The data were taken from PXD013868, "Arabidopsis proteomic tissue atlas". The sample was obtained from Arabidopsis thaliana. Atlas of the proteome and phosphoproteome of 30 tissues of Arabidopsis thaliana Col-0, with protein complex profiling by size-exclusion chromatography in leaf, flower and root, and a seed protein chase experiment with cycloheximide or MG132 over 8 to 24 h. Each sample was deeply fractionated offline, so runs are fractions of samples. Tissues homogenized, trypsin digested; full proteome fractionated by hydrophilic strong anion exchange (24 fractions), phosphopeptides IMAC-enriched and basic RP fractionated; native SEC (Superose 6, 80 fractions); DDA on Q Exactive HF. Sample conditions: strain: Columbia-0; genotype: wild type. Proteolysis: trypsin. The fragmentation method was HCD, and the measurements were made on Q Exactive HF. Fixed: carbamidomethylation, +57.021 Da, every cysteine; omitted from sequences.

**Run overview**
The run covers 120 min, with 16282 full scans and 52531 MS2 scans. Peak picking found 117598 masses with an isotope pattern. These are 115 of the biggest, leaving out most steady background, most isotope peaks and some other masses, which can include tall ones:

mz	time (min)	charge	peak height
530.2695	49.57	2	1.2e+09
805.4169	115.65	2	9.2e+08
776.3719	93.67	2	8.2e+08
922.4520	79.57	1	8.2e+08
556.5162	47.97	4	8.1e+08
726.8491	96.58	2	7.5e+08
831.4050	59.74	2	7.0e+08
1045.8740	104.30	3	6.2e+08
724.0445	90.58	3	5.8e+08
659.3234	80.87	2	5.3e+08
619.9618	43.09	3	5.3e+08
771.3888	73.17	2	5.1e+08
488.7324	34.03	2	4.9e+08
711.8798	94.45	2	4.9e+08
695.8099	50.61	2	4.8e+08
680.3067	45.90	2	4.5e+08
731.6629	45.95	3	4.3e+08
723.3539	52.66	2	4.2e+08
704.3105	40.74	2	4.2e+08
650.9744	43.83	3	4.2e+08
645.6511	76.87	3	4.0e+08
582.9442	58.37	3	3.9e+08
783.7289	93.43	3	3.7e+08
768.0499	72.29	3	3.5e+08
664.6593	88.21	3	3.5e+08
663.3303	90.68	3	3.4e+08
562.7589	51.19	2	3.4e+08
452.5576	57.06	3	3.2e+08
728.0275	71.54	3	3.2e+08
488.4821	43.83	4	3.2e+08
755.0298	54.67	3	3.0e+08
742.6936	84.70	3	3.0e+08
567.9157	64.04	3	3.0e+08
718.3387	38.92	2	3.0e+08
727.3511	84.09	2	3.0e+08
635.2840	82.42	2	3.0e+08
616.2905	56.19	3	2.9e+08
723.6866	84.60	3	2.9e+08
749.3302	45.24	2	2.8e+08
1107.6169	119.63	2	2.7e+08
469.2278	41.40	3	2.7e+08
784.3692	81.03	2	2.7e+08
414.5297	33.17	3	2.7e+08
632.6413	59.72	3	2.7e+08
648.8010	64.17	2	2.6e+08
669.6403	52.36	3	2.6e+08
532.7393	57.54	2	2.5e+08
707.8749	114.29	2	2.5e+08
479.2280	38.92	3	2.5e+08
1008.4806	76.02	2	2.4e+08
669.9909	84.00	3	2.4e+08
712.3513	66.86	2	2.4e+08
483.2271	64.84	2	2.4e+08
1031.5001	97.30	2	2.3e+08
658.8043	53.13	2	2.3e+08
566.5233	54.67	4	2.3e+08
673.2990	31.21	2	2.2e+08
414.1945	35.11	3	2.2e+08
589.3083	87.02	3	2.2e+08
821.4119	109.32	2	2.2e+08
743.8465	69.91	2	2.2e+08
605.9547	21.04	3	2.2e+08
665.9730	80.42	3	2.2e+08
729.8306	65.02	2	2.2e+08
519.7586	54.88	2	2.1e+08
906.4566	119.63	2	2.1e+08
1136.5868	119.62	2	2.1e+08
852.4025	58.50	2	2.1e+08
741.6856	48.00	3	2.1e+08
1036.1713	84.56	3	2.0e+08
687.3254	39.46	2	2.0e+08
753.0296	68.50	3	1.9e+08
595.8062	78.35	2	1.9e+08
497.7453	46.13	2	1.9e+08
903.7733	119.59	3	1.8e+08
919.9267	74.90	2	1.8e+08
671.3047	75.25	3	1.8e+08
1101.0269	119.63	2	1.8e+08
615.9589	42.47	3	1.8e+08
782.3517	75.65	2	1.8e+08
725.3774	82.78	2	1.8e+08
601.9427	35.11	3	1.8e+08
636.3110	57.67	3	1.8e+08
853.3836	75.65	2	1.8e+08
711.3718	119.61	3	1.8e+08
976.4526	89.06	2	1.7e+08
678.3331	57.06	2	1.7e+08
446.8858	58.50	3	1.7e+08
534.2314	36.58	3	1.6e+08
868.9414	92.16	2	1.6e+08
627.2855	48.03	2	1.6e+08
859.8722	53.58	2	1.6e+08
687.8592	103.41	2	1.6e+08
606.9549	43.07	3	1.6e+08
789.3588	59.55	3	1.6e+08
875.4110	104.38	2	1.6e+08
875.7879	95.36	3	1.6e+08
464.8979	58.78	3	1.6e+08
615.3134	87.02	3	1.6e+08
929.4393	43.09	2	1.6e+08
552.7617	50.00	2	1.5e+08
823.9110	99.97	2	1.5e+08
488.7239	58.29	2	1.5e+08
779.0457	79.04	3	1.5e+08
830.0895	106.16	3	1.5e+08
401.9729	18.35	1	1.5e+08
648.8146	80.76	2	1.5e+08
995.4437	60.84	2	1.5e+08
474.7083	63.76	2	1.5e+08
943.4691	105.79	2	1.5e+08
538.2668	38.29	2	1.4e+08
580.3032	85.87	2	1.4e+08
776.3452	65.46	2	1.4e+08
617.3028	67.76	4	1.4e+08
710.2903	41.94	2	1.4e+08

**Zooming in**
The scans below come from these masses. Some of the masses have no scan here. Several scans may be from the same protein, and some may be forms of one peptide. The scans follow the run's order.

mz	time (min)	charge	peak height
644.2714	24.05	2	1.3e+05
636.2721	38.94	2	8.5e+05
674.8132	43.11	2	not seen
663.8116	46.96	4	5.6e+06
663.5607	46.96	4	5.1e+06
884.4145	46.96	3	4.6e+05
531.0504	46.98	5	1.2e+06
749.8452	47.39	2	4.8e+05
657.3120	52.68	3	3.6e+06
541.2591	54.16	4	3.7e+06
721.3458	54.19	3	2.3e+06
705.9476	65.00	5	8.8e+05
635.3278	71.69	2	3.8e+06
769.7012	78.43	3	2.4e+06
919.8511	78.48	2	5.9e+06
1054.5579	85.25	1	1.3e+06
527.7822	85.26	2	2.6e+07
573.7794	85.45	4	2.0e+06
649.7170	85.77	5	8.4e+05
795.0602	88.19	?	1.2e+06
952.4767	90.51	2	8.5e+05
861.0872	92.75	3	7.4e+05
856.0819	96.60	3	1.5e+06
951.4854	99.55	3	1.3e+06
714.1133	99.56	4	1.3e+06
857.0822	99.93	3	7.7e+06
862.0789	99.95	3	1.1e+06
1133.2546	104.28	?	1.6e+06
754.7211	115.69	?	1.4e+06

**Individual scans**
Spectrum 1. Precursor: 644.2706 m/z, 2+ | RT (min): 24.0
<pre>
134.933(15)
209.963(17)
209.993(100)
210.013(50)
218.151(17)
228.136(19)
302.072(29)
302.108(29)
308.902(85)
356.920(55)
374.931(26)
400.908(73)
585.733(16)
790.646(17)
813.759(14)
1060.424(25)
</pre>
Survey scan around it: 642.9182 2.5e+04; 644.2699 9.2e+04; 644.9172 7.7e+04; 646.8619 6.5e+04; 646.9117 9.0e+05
First choice: VQM(ox)QCYEDAK
ID confidence: 0.60
Source protein: Gb|AAD26879.1 (Q9FG63), if the peptide is right
Interpreted peaks: 1060.424 (y8); 228.136 (b2); 218.151 (y2); 585.733 (y9-H2O(2+))

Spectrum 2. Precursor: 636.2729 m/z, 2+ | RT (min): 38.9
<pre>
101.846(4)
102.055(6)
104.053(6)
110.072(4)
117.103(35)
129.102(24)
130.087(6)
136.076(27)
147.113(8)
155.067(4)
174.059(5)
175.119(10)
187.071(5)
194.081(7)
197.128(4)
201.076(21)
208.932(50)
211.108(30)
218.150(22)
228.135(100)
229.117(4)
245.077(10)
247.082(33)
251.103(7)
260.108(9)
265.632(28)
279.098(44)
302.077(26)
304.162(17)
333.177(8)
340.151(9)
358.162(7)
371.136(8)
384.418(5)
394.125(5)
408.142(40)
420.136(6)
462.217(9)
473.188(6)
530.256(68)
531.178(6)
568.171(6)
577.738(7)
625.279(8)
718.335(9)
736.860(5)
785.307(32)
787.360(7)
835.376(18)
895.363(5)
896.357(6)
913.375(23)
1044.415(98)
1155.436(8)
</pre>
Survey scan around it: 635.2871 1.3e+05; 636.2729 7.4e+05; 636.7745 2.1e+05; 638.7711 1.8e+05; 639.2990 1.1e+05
First choice: VQMQCYEDAK
ID confidence: 0.99
Source protein: Gb|AAD26879.1 (Q9FG63)
Interpreted peaks: 228.135 (b2); 1044.415 (y8); 408.142 (int YED); 785.307 (y6); 211.108 (b2-NH3); 136.076 (immonium Y); 129.102 (y1-H2O); 913.375 (y7); 218.150 (y2); 245.077 (int ED); 462.217 (y4); 260.108 (int QM); 625.279 (y5); 147.113 (y1); 333.177 (y3); 1155.436 (y9-NH3); 577.738 (y9-H2O(2+)); 568.171 (int CYED); 102.055 (immonium E); 420.136 (int MQC); 104.053 (immonium M); 130.087 (y1-NH3); 187.071 (int DA); 895.363 (y7-H2O)

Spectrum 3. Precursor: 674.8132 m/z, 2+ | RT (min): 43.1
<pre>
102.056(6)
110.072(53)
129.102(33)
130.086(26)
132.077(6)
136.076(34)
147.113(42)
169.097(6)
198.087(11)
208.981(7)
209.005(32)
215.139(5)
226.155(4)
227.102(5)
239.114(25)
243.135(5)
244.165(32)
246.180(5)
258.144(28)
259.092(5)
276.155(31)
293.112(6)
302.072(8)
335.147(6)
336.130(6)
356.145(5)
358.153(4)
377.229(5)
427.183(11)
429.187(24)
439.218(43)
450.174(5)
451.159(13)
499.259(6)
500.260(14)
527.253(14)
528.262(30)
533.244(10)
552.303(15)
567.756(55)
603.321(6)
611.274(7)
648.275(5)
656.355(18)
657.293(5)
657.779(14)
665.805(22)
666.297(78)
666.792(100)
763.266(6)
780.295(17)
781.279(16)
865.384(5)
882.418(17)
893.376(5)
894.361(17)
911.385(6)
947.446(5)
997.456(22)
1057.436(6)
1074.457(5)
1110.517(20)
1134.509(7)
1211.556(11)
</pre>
First choice: HTYSVIDCEPK
ID confidence: 0.99
Source protein: Gb|AAD26879.1 (Q9FG63)
Interpreted peaks: 666.792 (p-NH3(2+) iso1); 666.297 (p-NH3(2+)); 110.072 (immonium H); 147.113 (y1); 136.076 (immonium Y); 129.102 (y1-H2O); 244.165 (y2); 130.086 (y1-NH3); 239.114 (b2); 665.805 (p-H2O(2+)); 1110.517 (y9); 1211.556 (y10); 533.244 (y4); 102.056 (immonium E); 648.275 (y5); 947.446 (y8); 226.155 (y2-H2O)

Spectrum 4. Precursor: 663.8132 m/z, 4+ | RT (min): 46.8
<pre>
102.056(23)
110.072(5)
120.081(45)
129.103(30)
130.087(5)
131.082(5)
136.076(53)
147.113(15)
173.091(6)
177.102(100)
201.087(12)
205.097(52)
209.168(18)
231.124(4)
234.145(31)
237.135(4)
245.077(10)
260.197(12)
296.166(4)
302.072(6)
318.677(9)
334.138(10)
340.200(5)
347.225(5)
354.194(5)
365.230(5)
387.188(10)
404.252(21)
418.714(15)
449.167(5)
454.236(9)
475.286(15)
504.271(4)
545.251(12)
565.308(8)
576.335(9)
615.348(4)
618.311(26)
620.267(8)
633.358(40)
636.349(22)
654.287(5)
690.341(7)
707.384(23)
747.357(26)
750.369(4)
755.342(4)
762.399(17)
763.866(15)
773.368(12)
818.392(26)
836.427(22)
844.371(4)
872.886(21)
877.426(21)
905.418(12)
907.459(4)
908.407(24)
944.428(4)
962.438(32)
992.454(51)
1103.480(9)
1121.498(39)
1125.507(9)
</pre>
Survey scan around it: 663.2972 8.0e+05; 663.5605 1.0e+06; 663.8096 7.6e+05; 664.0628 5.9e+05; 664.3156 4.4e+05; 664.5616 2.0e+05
First choice: KHVEAAAEAGGDKDFYGSAENDELK at M+1
ID confidence: 0.99
Source protein: SKP1-like protein 4 (ASK4, Q9LNT9)
Interpreted peaks: 136.076 (immonium Y); 120.081 (immonium F); 962.438 (y9); 129.103 (y1-H2O); 618.311 (y5); 818.392 (y7); 747.357 (y6); 908.407 (y17(2+)); 102.056 (immonium E); 707.384 (b7); 636.349 (b6); 836.427 (b8); 872.886 (y16(2+)); 763.866 (b15(2+)); 418.714 (b8(2+)); 147.113 (y1); 260.197 (y2); 201.087 (int EA); 905.418 (y8); 245.077 (int DE); 318.677 (b6(2+)); 454.236 (b9(2+)); 1125.507 (y10); 565.308 (b5); 690.341 (b14(2+)); 173.091 (int EA-CO); 110.072 (immonium H); 365.230 (b3); 354.194 (b7(2+)); 130.087 (y1-NH3); 907.459 (b9); 237.135 (int HV); 844.371 (y15(2+)); 944.428 (y9-H2O); 504.271 (y4)

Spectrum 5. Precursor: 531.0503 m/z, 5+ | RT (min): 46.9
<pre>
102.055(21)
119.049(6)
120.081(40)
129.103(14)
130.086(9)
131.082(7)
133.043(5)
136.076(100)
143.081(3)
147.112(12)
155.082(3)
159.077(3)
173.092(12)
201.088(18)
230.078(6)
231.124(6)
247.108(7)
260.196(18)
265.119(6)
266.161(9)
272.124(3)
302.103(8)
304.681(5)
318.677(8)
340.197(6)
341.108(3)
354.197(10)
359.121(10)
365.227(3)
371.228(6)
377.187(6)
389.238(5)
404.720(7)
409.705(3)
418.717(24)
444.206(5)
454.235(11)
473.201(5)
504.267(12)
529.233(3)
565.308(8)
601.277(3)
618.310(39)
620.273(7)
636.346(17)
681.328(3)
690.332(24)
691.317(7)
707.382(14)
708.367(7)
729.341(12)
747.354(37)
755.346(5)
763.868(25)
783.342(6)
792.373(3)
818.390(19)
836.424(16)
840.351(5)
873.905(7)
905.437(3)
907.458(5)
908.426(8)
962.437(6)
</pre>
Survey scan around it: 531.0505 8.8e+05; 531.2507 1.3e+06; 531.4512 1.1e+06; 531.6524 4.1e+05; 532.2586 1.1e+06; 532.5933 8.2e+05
First choice: KHVEAAAEAGGDKDFYGSAENDELK
ID confidence: 0.99
Source protein: SKP1-like protein 4 (ASK4, Q9LNT9)
Interpreted peaks: 136.076 (immonium Y); 120.081 (immonium F); 618.310 (y5); 747.354 (y6); 763.868 (b15(2+)); 690.332 (b14(2+)); 418.717 (b8(2+)); 102.055 (immonium E); 818.390 (y7); 260.196 (y2); 201.088 (int EA); 636.346 (b6); 836.424 (b8); 707.382 (b7); 129.103 (y1-H2O); 173.092 (int EA-CO); 504.267 (y4); 729.341 (y6-H2O); 147.112 (y1); 454.235 (b9(2+)); 359.121 (int END); 354.197 (b7(2+)); 266.161 (b2); 130.086 (y1-NH3); 908.426 (b18-H2O(2+)); 318.677 (b6(2+)); 565.308 (b5); 131.082 (int SA-CO); 873.905 (b17(2+)); 371.228 (y3-H2O); 962.437 (y9); 230.078 (int ND); 389.238 (y3); 907.458 (b9); 444.206 (y8-H2O(2+)); 755.346 (b15-NH3(2+)); 601.277 (y5-NH3); 143.081 (int AA); 272.124 (int EAA); 681.328 (b14-H2O(2+)); 341.108 (int END-H2O); 159.077 (int SA); 365.227 (b3)

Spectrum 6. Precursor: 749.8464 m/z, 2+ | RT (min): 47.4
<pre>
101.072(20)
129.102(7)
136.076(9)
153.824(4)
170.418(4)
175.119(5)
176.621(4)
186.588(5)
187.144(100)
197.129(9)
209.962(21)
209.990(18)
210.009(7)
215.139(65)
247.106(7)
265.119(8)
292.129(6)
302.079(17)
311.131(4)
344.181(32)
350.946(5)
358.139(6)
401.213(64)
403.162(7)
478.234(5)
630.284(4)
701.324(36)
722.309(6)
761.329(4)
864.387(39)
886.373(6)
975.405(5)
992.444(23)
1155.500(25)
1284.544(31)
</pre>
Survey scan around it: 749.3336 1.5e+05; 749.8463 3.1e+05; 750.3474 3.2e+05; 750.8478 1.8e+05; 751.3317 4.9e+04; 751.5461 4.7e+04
First choice: TIEYQYANDPER
ID confidence: 0.99
Source protein: MLO-like protein 12 (MLO12, O80961)
Interpreted peaks: 187.144 (a2); 215.139 (b2); 401.213 (y3); 864.387 (y7); 701.324 (y6); 344.181 (b3); 1284.544 (y10); 1155.500 (y9); 992.444 (y8); 101.072 (immonium Q); 136.076 (immonium Y); 197.129 (b2-H2O); 292.129 (int YQ); 975.405 (y8-NH3); 175.119 (y1); 630.284 (y5)

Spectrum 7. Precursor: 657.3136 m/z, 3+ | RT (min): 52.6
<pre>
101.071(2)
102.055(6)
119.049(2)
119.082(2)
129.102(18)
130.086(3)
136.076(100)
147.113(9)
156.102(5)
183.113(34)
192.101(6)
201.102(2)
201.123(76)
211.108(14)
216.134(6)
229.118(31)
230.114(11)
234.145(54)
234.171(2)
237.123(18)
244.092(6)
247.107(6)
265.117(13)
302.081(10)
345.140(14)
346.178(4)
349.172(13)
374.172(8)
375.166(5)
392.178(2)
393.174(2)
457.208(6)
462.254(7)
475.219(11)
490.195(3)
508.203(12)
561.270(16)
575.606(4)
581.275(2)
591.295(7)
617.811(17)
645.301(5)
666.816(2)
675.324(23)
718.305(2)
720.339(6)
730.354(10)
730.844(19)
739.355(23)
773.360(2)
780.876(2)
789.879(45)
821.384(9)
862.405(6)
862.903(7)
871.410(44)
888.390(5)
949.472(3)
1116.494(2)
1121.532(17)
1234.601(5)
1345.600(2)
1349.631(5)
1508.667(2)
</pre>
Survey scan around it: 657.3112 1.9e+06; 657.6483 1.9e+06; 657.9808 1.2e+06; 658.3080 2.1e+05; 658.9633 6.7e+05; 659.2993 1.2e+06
First choice: EVYTQDIGDKTEEIDSK
ID confidence: 0.99
Source protein: hypothetical protein (AT9943_LOCUS273, A0A7G2DU45)
Interpreted peaks: 136.076 (immonium Y); 201.123 (a2); 234.145 (y2); 789.879 (y14(2+)); 871.410 (y15(2+)); 229.118 (b2); 675.324 (y12(2+)); 739.355 (y13(2+)); 730.844 (y13-NH3(2+)); 129.102 (y1-H2O); 237.123 (int YT-CO); 617.811 (y11(2+)); 1121.532 (y10); 561.270 (y10(2+)); 345.140 (int TQD); 211.108 (b2-H2O); 349.172 (y3); 265.117 (int YT); 508.203 (int YTQD); 230.114 (int TQ); 475.219 (b4-H2O); 730.354 (y13-H2O(2+)); 821.384 (y7); 147.113 (y1); 374.172 (b3-H2O); 862.903 (y15-NH3(2+)); 591.295 (y5); 462.254 (y4); 720.339 (y6); 244.092 (int QD); 216.134 (y2-H2O); 862.405 (y15-H2O(2+)); 102.055 (a1); 247.107 (int YT-H2O); 375.166 (int YTQ-H2O); 1234.601 (y11); 1349.631 (y12); 130.086 (y1-NH3); 949.472 (y8); 581.275 (y15(3+)); 1508.667 (b13); 101.071 (immonium Q); 392.178 (b3); 393.174 (int YTQ); 666.816 (y12-NH3(2+)); 718.305 (b6-H2O); 780.876 (y14-H2O(2+))

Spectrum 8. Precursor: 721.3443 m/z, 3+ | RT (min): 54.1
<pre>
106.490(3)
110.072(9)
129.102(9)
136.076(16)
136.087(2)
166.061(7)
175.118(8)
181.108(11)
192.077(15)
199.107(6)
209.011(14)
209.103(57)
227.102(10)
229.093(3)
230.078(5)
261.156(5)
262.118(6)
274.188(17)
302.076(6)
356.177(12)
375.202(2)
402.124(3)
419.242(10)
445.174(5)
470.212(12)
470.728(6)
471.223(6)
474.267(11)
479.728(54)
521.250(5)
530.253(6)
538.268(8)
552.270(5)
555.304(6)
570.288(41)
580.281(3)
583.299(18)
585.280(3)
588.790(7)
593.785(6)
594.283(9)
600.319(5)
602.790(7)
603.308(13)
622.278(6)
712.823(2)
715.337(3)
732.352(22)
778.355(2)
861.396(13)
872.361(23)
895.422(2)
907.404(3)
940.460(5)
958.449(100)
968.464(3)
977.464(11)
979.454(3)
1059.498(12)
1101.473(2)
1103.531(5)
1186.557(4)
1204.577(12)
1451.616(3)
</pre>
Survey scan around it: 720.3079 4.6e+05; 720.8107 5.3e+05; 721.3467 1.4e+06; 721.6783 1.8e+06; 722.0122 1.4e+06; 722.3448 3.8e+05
First choice: AHFNIKNDYTPEEEAEVR
ID confidence: 0.99
Source protein: SKP1-like protein 4 (ASK4, Q9LNT9)
Interpreted peaks: 958.449 (y8); 209.103 (b2); 479.728 (y8(2+)); 732.352 (y6); 583.299 (b5); 274.188 (y2); 136.076 (immonium Y); 861.396 (y7); 603.308 (y5); 1059.498 (y9); 1204.577 (b10); 470.212 (b4); 181.108 (a2); 474.267 (y4); 977.464 (y16(2+)); 227.102 (int PE); 594.283 (b10-NH3(2+)); 110.072 (immonium H); 175.118 (y1); 602.790 (b10(2+)); 199.107 (int TP); 530.253 (y9(2+)); 593.785 (b10-H2O(2+)); 555.304 (a5); 262.118 (int FN); 552.270 (b9(2+)); 521.250 (y9-H2O(2+)); 230.078 (int ND); 940.460 (b8); 1103.531 (b9); 1186.557 (b10-H2O); 1451.616 (y12); 715.337 (p-H2O(3+)); 968.464 (y16-H2O(2+)); 375.202 (int FNI); 895.422 (y15-NH3(2+))

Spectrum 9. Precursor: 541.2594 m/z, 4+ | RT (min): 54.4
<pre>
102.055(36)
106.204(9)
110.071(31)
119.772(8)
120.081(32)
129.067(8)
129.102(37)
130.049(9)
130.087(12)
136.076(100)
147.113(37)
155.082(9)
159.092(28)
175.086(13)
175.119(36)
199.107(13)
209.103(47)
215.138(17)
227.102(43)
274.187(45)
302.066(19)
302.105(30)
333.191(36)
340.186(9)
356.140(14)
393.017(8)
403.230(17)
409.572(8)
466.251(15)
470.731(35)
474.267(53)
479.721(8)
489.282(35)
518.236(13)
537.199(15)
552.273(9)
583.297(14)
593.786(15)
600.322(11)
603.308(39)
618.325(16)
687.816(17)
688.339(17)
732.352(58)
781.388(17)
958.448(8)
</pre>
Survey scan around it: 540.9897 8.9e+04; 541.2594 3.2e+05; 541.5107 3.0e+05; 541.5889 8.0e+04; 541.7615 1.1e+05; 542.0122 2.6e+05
Same neutral mass as scan 8, in a different charge state and at about the same time. The peaks in common include scan 8's b5, b9(2+), y1, y2, y4, y5, y6 and y8.
First choice: AHFNIKNDYTPEEEAEVR
ID confidence: 0.99
Source protein: SKP1-like protein 4 (ASK4, Q9LNT9)
Interpreted peaks: 136.076 (immonium Y); 732.352 (y6); 474.267 (y4); 209.103 (b2); 274.187 (y2); 227.102 (int PE); 603.308 (y5); 102.055 (immonium E); 175.119 (y1); 470.731 (b8(2+)); 120.081 (immonium F); 110.071 (immonium H); 403.230 (y3); 593.786 (b10-H2O(2+)); 583.297 (b5); 199.107 (int TP); 552.273 (b9(2+)); 958.448 (y8)

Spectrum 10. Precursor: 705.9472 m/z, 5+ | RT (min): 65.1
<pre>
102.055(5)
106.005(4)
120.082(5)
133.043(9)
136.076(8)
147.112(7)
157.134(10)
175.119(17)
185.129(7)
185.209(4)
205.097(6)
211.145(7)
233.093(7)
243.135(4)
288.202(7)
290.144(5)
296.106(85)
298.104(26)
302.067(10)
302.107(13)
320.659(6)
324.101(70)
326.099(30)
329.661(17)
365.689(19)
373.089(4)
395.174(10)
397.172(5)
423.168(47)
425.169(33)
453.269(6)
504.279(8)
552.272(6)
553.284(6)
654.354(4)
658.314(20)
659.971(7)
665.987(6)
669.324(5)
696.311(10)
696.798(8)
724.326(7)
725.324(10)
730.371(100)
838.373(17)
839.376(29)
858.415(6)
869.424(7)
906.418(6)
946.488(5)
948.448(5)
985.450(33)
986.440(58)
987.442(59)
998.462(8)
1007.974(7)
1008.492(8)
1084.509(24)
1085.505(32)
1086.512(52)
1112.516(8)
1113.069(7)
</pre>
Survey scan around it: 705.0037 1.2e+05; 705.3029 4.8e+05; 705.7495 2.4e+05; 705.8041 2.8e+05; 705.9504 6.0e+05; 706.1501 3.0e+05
First choice: EKERDPPPPHQEIEETTPLLENSQPESELR at M+1
ID confidence: 0.40
Runners-up: EKERDPPPPHQEIEETTPLLEN(deam)SQPESELR (confidence 0.10); EKERDPPPPHQ(deam)EIEETTPLLENSQPESELR (confidence 0.05)
Deamidation and a 13C precursor both add about 1 Da.
Source protein: Uncharacterized protein (C24_LOCUS6095, A0A5S9WTA8), if the peptide is right
Interpreted peaks, taking the likeliest candidate: 730.371 (y6); 658.314 (b5); 365.689 (y6(2+)); 175.119 (y1); 329.661 (b5(2+)); 504.279 (y4); 288.202 (y2); 453.269 (int PLLE); 320.659 (b5-H2O(2+)); 948.448 (b16-NH3(2+)); 102.055 (a1)

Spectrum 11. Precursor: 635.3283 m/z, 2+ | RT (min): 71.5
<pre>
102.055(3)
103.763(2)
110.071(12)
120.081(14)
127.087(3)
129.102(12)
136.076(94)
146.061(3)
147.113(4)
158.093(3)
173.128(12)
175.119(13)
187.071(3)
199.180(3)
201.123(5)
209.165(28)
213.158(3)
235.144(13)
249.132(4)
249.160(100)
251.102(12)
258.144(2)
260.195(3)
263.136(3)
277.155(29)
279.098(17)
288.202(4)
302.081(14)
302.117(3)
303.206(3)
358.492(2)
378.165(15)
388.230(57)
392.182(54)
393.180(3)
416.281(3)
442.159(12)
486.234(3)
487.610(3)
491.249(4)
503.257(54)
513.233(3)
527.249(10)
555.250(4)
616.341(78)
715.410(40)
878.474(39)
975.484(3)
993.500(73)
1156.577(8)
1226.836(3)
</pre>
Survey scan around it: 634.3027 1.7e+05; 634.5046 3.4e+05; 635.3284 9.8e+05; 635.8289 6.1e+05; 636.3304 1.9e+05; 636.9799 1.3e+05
First choice: LYDYVLN(deam)NVR
ID confidence: 0.98
Source protein: Kazal-like domain-containing protein (AXX17_At3g56280, A0A178V9P3)
Interpreted peaks: 249.160 (a2); 136.076 (immonium Y); 616.341 (y5); 993.500 (y8); 388.230 (y3); 503.257 (y4); 392.182 (b3); 715.410 (y6); 878.474 (y7); 277.155 (b2); 279.098 (int YD); 378.165 (int DYV); 175.119 (y1); 442.159 (int YDY); 251.102 (int YD-CO); 527.249 (a4); 491.249 (int DYVL); 555.250 (b4); 975.484 (y8-H2O); 486.234 (y4-NH3); 213.158 (int VL); 158.093 (y1-NH3)

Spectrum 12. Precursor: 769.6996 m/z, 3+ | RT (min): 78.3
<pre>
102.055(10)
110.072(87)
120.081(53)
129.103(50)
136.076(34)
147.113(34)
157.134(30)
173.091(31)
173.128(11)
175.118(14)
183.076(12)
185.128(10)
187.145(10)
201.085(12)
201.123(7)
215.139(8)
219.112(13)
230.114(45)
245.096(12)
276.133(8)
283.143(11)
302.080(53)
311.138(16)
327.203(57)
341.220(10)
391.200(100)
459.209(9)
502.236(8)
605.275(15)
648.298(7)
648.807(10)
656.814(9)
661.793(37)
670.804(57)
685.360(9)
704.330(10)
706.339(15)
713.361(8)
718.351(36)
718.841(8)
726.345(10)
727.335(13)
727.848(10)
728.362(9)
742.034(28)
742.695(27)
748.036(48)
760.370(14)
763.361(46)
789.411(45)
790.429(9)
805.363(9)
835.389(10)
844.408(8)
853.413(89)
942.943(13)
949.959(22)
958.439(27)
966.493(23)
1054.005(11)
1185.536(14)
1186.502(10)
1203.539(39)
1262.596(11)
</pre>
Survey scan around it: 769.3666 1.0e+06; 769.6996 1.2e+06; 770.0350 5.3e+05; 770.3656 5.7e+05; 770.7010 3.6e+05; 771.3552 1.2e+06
First choice: EAEDDKVTSLDHIFSVEPM(ox)K at M+1
ID confidence: 0.90
Source protein: Uncharacterized protein AT4g27750 (At4g27750, Q9T097)
Interpreted peaks: 391.200 (y3); 853.413 (y7); 110.072 (immonium H); 327.203 (y3-CH4SO); 670.804 (b12(2+)); 120.081 (immonium F); 129.103 (y1-H2O); 748.036 (p-CH4SO(3+)); 763.361 (p-H2O(3+)); 789.411 (y7-CH4SO); 1203.539 (b11); 661.793 (b12-H2O(2+)); 718.351 (b13-H2O(2+)); 147.113 (y1); 173.091 (a2); 958.439 (b17(2+)); 966.493 (y8); 706.339 (y6); 1185.536 (b11-H2O); 760.370 (y13(2+)); 727.335 (b13(2+)); 245.096 (int PM(ox)); 183.076 (b2-H2O); 201.085 (b2); 173.128 (int VT-CO); 1186.502 (b11-NH3); 726.345 (y19(3+)); 102.055 (a1); 835.389 (y7-H2O); 844.408 (b15(2+)); 718.841 (b13-NH3(2+)); 502.236 (y4-H2O); 201.123 (int VT)

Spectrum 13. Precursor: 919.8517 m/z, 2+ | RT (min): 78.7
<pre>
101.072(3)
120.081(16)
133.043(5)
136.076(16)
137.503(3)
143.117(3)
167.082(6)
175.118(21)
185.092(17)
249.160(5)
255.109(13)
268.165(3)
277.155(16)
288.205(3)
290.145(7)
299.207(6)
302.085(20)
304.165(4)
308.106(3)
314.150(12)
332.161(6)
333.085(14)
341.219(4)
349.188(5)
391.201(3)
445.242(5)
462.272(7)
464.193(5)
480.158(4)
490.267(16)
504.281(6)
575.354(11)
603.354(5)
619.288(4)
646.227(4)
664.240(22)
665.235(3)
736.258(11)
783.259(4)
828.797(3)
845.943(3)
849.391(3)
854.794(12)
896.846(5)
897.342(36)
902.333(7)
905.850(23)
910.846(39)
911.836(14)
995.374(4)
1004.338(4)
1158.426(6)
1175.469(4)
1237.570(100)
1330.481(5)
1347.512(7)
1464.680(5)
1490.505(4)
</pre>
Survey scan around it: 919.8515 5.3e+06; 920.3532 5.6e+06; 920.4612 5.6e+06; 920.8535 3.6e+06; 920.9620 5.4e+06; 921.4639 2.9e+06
First choice: none found

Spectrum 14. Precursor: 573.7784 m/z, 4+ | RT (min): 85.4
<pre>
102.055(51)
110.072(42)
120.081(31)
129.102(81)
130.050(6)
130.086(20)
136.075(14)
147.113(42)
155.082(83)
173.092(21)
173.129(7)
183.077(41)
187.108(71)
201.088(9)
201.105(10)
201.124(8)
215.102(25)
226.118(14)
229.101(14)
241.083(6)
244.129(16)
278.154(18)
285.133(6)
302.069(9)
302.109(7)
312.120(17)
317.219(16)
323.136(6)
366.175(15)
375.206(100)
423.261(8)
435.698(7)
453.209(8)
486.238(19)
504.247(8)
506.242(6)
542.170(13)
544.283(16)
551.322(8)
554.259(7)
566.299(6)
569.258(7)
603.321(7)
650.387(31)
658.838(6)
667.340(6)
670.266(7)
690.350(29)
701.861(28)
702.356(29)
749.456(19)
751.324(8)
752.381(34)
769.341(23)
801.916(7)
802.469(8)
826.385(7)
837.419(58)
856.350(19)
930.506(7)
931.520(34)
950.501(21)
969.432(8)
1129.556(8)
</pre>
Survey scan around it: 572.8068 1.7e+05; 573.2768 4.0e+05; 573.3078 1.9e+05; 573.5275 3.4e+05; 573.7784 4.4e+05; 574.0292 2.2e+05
First choice: EAEDDKVTSLDHIFSVEPMK at M+2
ID confidence: 0.99
Source protein: Uncharacterized protein AT4g27750 (At4g27750, Q9T097)
Interpreted peaks: 375.206 (y3); 129.102 (y1-H2O); 187.108 (int SV); 837.419 (y7); 102.055 (a1); 147.113 (y1); 110.072 (immonium H); 183.077 (b2-H2O); 752.381 (y13(2+)); 120.081 (immonium F); 702.356 (y12(2+) iso1); 690.350 (y6); 701.861 (y12(2+)); 769.341 (b7-H2O); 173.092 (a2); 950.501 (y8); 130.086 (y1-NH3); 486.238 (y4-H2O); 278.154 (y2); 312.120 (b3-H2O); 544.283 (y9(2+)); 244.129 (int DK); 366.175 (int LDH); 229.101 (int PM); 542.170 (b5-H2O); 201.105 (int PM-CO); 201.088 (b2); 201.124 (int VT); 453.209 (int SLDH); 504.247 (y4); 435.698 (b8-H2O(2+)); 670.266 (b6-H2O); 603.321 (y5); 801.916 (y14(2+)); 173.129 (int VT-CO)

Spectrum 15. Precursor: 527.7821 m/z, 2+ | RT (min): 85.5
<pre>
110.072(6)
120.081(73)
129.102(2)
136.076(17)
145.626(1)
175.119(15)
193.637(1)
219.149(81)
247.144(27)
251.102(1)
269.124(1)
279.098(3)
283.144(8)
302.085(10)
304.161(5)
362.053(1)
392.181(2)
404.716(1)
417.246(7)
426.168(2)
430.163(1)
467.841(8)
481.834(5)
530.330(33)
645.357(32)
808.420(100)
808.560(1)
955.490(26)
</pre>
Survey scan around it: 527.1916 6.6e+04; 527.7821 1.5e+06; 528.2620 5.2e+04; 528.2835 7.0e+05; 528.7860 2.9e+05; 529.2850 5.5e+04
First choice: VFYDLLER
ID confidence: 0.99
Source protein: Probable cytochrome c oxidase subunit 5C-3 (At5g61310, Q9FLK2)
Interpreted peaks: 808.420 (y6); 219.149 (a2); 120.081 (immonium F); 530.330 (y4); 645.357 (y5); 247.144 (b2); 955.490 (y7); 136.076 (immonium Y); 175.119 (y1); 417.246 (y3); 304.161 (y2); 279.098 (int YD); 392.181 (int YDL); 426.168 (int FYD); 251.102 (int YD-CO); 404.716 (y6(2+))

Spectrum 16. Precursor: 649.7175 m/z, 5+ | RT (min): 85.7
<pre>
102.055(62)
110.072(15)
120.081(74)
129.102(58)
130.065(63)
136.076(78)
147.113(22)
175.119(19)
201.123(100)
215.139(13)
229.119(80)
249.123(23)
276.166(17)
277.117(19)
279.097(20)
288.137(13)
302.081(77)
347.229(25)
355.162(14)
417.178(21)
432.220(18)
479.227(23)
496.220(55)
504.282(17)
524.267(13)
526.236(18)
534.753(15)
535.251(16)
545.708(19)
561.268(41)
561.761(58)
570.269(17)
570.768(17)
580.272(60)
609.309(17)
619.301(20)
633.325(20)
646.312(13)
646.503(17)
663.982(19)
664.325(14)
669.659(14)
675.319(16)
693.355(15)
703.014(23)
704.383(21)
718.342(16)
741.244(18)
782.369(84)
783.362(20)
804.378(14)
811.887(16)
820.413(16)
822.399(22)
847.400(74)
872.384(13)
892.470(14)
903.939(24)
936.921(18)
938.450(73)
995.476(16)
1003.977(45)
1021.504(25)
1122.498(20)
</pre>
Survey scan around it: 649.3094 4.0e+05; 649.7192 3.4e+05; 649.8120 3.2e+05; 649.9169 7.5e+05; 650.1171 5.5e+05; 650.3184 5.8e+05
First choice: QDKPQLEDNAVEAIANHCHELQELDLSK
ID confidence: 0.90
Source protein: F-box protein SKP2A (SKP2A, Q9LPL4)
Interpreted peaks: 847.400 (y14(2+)); 102.055 (immonium E); 580.272 (b5-NH3); 129.102 (y1-H2O); 561.761 (b10-NH3(2+)); 1003.977 (y17(2+)); 561.268 (b10-H2O(2+)); 347.229 (y3); 903.939 (y15(2+)); 147.113 (y1); 822.399 (b7-NH3); 704.383 (y6); 1122.498 (b10-NH3); 526.236 (b9-NH3(2+)); 570.768 (b10(2+) iso1); 570.269 (b10(2+)); 675.319 (b12-H2O(2+)); 811.887 (y13(2+)); 535.251 (b9(2+) iso1); 995.476 (y17-NH3(2+)); 534.753 (b9(2+)); 693.355 (b6-NH3); 110.072 (immonium H); 355.162 (b3-NH3); 669.659 (y17(3+)); 646.312 (p-NH3(5+))

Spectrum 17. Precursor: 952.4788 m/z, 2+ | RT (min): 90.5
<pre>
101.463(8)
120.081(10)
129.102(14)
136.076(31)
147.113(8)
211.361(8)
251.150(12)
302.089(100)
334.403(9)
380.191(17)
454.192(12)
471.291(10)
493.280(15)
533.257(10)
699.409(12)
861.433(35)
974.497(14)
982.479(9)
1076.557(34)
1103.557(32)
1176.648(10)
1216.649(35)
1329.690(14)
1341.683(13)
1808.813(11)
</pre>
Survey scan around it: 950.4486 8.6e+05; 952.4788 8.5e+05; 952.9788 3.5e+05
First choice: GVSDSELLELSQLEEQK
ID confidence: 0.90
Source protein: Probable xyloglucan glycosyltransferase 5 (CSLC5, Q9SB75)
Interpreted peaks: 861.433 (y7); 1216.649 (y10); 1103.557 (y9); 129.102 (a2); 533.257 (y4); 147.113 (y1)

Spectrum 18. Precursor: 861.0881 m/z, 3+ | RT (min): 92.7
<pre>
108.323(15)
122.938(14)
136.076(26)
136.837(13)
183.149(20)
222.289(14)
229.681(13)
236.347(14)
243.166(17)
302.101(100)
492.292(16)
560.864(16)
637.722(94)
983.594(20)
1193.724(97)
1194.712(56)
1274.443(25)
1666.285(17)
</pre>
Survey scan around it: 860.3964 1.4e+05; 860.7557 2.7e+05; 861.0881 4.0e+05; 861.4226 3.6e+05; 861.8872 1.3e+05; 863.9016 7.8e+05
First choice: HM(ox)IEDDCADNGIPLPNVTGAILAK at M+1
ID confidence: 0.60
Source protein: SKP1-like protein 4 (ASK4, Q9LNT9), if the peptide is right
Interpreted peaks: 1193.724 (y12); 637.722 (b11(2+)); 1274.443 (b11); 983.594 (y10); 492.292 (y10(2+))

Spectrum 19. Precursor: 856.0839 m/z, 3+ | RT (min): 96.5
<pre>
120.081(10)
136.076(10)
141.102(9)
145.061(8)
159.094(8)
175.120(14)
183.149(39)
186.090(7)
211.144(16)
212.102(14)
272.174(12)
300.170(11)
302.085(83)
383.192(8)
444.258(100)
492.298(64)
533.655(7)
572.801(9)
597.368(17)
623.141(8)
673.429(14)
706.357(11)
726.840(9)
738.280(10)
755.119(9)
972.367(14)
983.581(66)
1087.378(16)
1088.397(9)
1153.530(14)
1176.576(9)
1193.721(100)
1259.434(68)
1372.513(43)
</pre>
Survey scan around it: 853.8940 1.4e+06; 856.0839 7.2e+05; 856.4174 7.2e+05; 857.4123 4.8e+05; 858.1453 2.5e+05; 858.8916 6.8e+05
First choice: HMIEDDCADN(deam)GIPLPNVTGAILAK at M+1
ID confidence: 0.90
Source protein: SKP1-like protein 4 (ASK4, Q9LNT9)
Interpreted peaks: 1193.721 (y12); 1259.434 (b11); 983.581 (y10); 492.298 (y10(2+)); 1372.513 (b12); 183.149 (int IP-CO); 597.368 (y12(2+)); 211.144 (int IP); 1087.378 (b9); 673.429 (y7); 212.102 (int PN); 972.367 (b8); 383.192 (int N(deam)GIP)

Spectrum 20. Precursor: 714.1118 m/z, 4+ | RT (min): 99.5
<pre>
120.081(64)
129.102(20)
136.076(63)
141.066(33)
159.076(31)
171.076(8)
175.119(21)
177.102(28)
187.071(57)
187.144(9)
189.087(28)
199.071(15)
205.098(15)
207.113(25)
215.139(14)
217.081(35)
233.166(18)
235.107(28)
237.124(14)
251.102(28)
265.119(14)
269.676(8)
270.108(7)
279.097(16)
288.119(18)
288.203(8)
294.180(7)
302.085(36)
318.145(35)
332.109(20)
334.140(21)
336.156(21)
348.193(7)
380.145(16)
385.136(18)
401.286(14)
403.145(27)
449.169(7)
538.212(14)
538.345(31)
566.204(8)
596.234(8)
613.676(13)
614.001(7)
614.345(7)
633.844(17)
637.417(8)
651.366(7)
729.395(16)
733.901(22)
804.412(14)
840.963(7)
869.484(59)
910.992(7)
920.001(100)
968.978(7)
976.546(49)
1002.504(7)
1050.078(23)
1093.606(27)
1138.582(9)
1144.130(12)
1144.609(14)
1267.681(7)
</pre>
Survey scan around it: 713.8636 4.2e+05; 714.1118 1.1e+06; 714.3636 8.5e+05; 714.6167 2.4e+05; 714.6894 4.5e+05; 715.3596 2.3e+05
First choice: ADTDYTSFLTGTLSLKEENEVHLLR at M+1
ID confidence: 0.99
Source protein: EIPR1-like beta-propeller domain-containing protein (AN1_LOCUS2184, A0A654ECK7)
Interpreted peaks: 920.001 (y16(2+)); 120.081 (immonium F); 136.076 (immonium Y); 869.484 (y15(2+)); 187.071 (b2); 976.546 (y17(2+)); 318.145 (int TSF-H2O); 217.081 (int DT); 159.076 (a2); 538.345 (y4); 189.087 (int TS); 235.107 (int SF); 251.102 (int DY-CO); 1093.606 (y19(2+)); 403.145 (b4); 207.113 (int SF-CO); 1050.078 (y18(2+)); 733.901 (y12(2+)); 175.119 (y1); 336.156 (int TSF); 332.109 (int DTD); 385.136 (b4-H2O); 288.119 (b3); 633.844 (y10(2+)); 279.097 (int DY); 729.395 (y19(3+)); 380.145 (int TDY); 199.071 (int DT-H2O); 237.124 (int YT-CO); 265.119 (int YT); 215.139 (int LT); 401.286 (y3); 538.212 (a5); 613.676 (y16(3+)); 1144.130 (y20(2+)); 187.144 (int LT-CO); 1138.582 (y9); 171.076 (int TS-H2O); 288.203 (y2); 269.676 (y4(2+)); 637.417 (y5); 566.204 (b5); 651.366 (y17(3+)); 270.108 (b3-H2O); 348.193 (int SFL); 840.963 (y14(2+)); 910.992 (y16-H2O(2+))

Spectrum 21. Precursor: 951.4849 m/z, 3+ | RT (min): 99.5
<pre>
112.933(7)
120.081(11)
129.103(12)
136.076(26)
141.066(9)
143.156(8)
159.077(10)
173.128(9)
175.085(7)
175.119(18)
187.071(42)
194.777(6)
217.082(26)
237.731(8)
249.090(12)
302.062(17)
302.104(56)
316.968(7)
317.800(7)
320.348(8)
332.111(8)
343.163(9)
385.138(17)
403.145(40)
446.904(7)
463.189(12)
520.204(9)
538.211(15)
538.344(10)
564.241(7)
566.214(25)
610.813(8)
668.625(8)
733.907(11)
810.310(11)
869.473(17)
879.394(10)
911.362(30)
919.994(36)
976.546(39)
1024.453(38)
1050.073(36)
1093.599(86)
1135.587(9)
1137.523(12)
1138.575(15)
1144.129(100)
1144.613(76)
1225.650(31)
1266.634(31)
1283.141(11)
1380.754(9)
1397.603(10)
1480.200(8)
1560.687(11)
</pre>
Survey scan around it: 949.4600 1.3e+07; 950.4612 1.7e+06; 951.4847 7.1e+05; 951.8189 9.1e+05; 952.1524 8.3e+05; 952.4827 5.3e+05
First choice: ADTDYTSFLTGTLSLKEENEVHLLR
ID confidence: 0.99
Source protein: EIPR1-like beta-propeller domain-containing protein (AN1_LOCUS2184, A0A654ECK7)
Interpreted peaks: 1144.129 (y20(2+)); 1093.599 (y19(2+)); 187.071 (b2); 403.145 (b4); 976.546 (y17(2+)); 1050.073 (y18(2+)); 919.994 (y16(2+)); 1225.650 (y21(2+)); 217.082 (int DT); 136.076 (immonium Y); 566.214 (b5); 175.119 (y1); 385.138 (b4-H2O); 869.473 (y15(2+)); 538.211 (a5); 1138.575 (y9); 120.081 (immonium F); 1283.141 (b23(2+)); 733.907 (y12(2+)); 159.077 (a2); 538.344 (y4); 1135.587 (y20-NH3(2+)); 343.163 (int NEV); 332.111 (int DTD)

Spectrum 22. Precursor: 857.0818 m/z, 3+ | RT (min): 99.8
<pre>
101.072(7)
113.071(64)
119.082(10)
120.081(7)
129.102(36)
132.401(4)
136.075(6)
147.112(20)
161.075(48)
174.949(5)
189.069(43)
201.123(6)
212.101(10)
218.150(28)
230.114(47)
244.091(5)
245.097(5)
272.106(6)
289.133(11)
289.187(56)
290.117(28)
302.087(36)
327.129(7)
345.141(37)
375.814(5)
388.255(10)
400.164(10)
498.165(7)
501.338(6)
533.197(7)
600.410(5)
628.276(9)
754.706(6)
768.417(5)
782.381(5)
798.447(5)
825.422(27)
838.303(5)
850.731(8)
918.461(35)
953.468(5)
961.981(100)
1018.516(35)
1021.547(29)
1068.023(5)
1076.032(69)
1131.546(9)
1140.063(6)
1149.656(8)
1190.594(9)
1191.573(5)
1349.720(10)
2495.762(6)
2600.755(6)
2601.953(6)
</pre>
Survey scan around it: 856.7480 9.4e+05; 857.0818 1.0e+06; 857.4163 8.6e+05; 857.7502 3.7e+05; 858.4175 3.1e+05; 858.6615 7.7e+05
First choice: GMTQDLSWDNAAEKYEEVLVAAK at M+1
ID confidence: 0.99
Source protein: Starch synthase 2, chloroplastic/amyloplastic (SS2, Q9MAC8)
Interpreted peaks: 961.981 (y17(2+)); 1076.032 (y19(2+)); 289.187 (y3); 161.075 (a2); 230.114 (int TQ); 189.069 (b2); 345.141 (int TQD); 129.102 (y1-H2O); 1018.516 (y18(2+)); 918.461 (y16(2+)); 1021.547 (y9); 218.150 (y2); 290.117 (b3); 825.422 (y15(2+)); 147.112 (y1); 212.101 (int TQ-H2O); 388.255 (y4); 1349.720 (y12); 400.164 (b4-H2O); 628.276 (b6-H2O); 1190.594 (y21(2+)); 1131.546 (y20-NH3(2+)); 1149.656 (y10); 533.197 (b5); 101.072 (immonium Q); 327.129 (int TQD-H2O); 501.338 (y5); 136.075 (immonium Y); 1140.063 (y20(2+)); 201.123 (y2-NH3); 272.106 (b3-H2O); 953.468 (y17-NH3(2+)); 244.091 (int QD); 600.410 (y6)

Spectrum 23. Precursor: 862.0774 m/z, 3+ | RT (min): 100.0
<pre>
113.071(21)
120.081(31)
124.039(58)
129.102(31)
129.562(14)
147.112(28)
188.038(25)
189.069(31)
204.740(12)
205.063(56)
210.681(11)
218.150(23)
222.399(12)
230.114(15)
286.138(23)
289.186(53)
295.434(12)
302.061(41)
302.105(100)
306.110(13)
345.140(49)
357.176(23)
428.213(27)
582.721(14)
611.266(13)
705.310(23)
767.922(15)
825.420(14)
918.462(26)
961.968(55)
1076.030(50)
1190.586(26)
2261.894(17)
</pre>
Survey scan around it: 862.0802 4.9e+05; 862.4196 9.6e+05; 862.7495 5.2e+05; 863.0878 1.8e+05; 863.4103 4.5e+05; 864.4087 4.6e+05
First choice: GM(ox)TQDLSWDNAAEKYEEVLVAAK
ID confidence: 0.90
Source protein: Starch synthase 2, chloroplastic/amyloplastic (SS2, Q9MAC8)
Interpreted peaks: 205.063 (b2); 961.968 (y17(2+)); 289.186 (y3); 1076.030 (y19(2+)); 345.140 (int TQD); 129.102 (y1-H2O); 147.112 (y1); 918.462 (y16(2+)); 1190.586 (y21(2+)); 357.176 (int QDL); 218.150 (y2); 825.420 (y15(2+)); 306.110 (b3)

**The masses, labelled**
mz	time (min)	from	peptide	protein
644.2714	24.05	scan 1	VQM(ox)QCYEDAK (uncertain)	Gb|AAD26879.1 (Q9FG63), if the peptide is right
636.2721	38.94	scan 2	VQMQCYEDAK	Gb|AAD26879.1 (Q9FG63)
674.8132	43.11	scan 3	HTYSVIDCEPK	Gb|AAD26879.1 (Q9FG63)
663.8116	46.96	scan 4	KHVEAAAEAGGDKDFYGSAENDELK at M+1	ASK4
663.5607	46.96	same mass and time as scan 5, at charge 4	KHVEAAAEAGGDKDFYGSAENDELK	ASK4
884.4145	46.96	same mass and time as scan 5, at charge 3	KHVEAAAEAGGDKDFYGSAENDELK	ASK4
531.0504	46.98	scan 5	KHVEAAAEAGGDKDFYGSAENDELK	ASK4
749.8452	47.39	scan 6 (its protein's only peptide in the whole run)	TIEYQYANDPER	MLO12 (rests on one peptide)
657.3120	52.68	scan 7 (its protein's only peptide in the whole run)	EVYTQDIGDKTEEIDSK	hypothetical protein (A0A7G2DU45) (rests on one peptide)
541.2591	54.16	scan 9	AHFNIKNDYTPEEEAEVR	ASK4
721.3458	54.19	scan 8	AHFNIKNDYTPEEEAEVR	ASK4
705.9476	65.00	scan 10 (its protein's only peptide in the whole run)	EKERDPPPPHQEIEETTPLLENSQPESELR at M+1 (only a guess)	Uncharacterized protein (A0A5S9WTA8), if the peptide is right (rests on one peptide)
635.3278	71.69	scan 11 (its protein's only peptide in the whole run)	LYDYVLN(deam)NVR	Kazal-like domain-containing protein (A0A178V9P3) (rests on one peptide)
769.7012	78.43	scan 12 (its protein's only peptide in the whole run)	EAEDDKVTSLDHIFSVEPM(ox)K at M+1	Uncharacterized protein AT4g27750 (Q9T097) (rests on one peptide)
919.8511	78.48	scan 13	unknown	-
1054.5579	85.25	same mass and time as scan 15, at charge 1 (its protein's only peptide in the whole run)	VFYDLLER	At5g61310 (rests on one peptide)
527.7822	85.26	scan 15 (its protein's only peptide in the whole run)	VFYDLLER	At5g61310 (rests on one peptide)
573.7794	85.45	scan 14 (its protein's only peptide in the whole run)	EAEDDKVTSLDHIFSVEPMK at M+2	Uncharacterized protein AT4g27750 (Q9T097) (rests on one peptide)
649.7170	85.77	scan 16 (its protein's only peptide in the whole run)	QDKPQLEDNAVEAIANHCHELQELDLSK	SKP2A (rests on one peptide)
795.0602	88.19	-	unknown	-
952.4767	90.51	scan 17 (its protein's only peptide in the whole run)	GVSDSELLELSQLEEQK	CSLC5 (rests on one peptide)
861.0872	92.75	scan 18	HM(ox)IEDDCADNGIPLPNVTGAILAK at M+1 (uncertain)	ASK4, if the peptide is right
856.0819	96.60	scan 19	HMIEDDCADN(deam)GIPLPNVTGAILAK at M+1	ASK4
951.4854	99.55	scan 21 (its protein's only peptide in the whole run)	ADTDYTSFLTGTLSLKEENEVHLLR	EIPR1-like beta-propeller domain-containing protein (A0A654ECK7) (rests on one peptide)
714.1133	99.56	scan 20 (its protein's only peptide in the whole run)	ADTDYTSFLTGTLSLKEENEVHLLR at M+1	EIPR1-like beta-propeller domain-containing protein (A0A654ECK7) (rests on one peptide)
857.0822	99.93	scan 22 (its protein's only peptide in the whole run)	GMTQDLSWDNAAEKYEEVLVAAK at M+1	SS2 (rests on one peptide)
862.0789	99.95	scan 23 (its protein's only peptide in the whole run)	GM(ox)TQDLSWDNAAEKYEEVLVAAK	SS2 (rests on one peptide)
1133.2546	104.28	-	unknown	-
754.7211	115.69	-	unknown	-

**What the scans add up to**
- Scans 2 and 3: 2 peptides of Gb|AAD26879.1 (Q9FG63). These scans cover residues 107-117 and 363-372 of its 429 residues. Scan 1 may belong here too.
- Scans 4, 5, 8, 9 and 19: 3 peptides of SKP1-like protein 4 (ASK4, Q9LNT9). These scans cover residues 33-56, 63-87 and 138-155 of its 163 residues. Scan 18 may belong here too.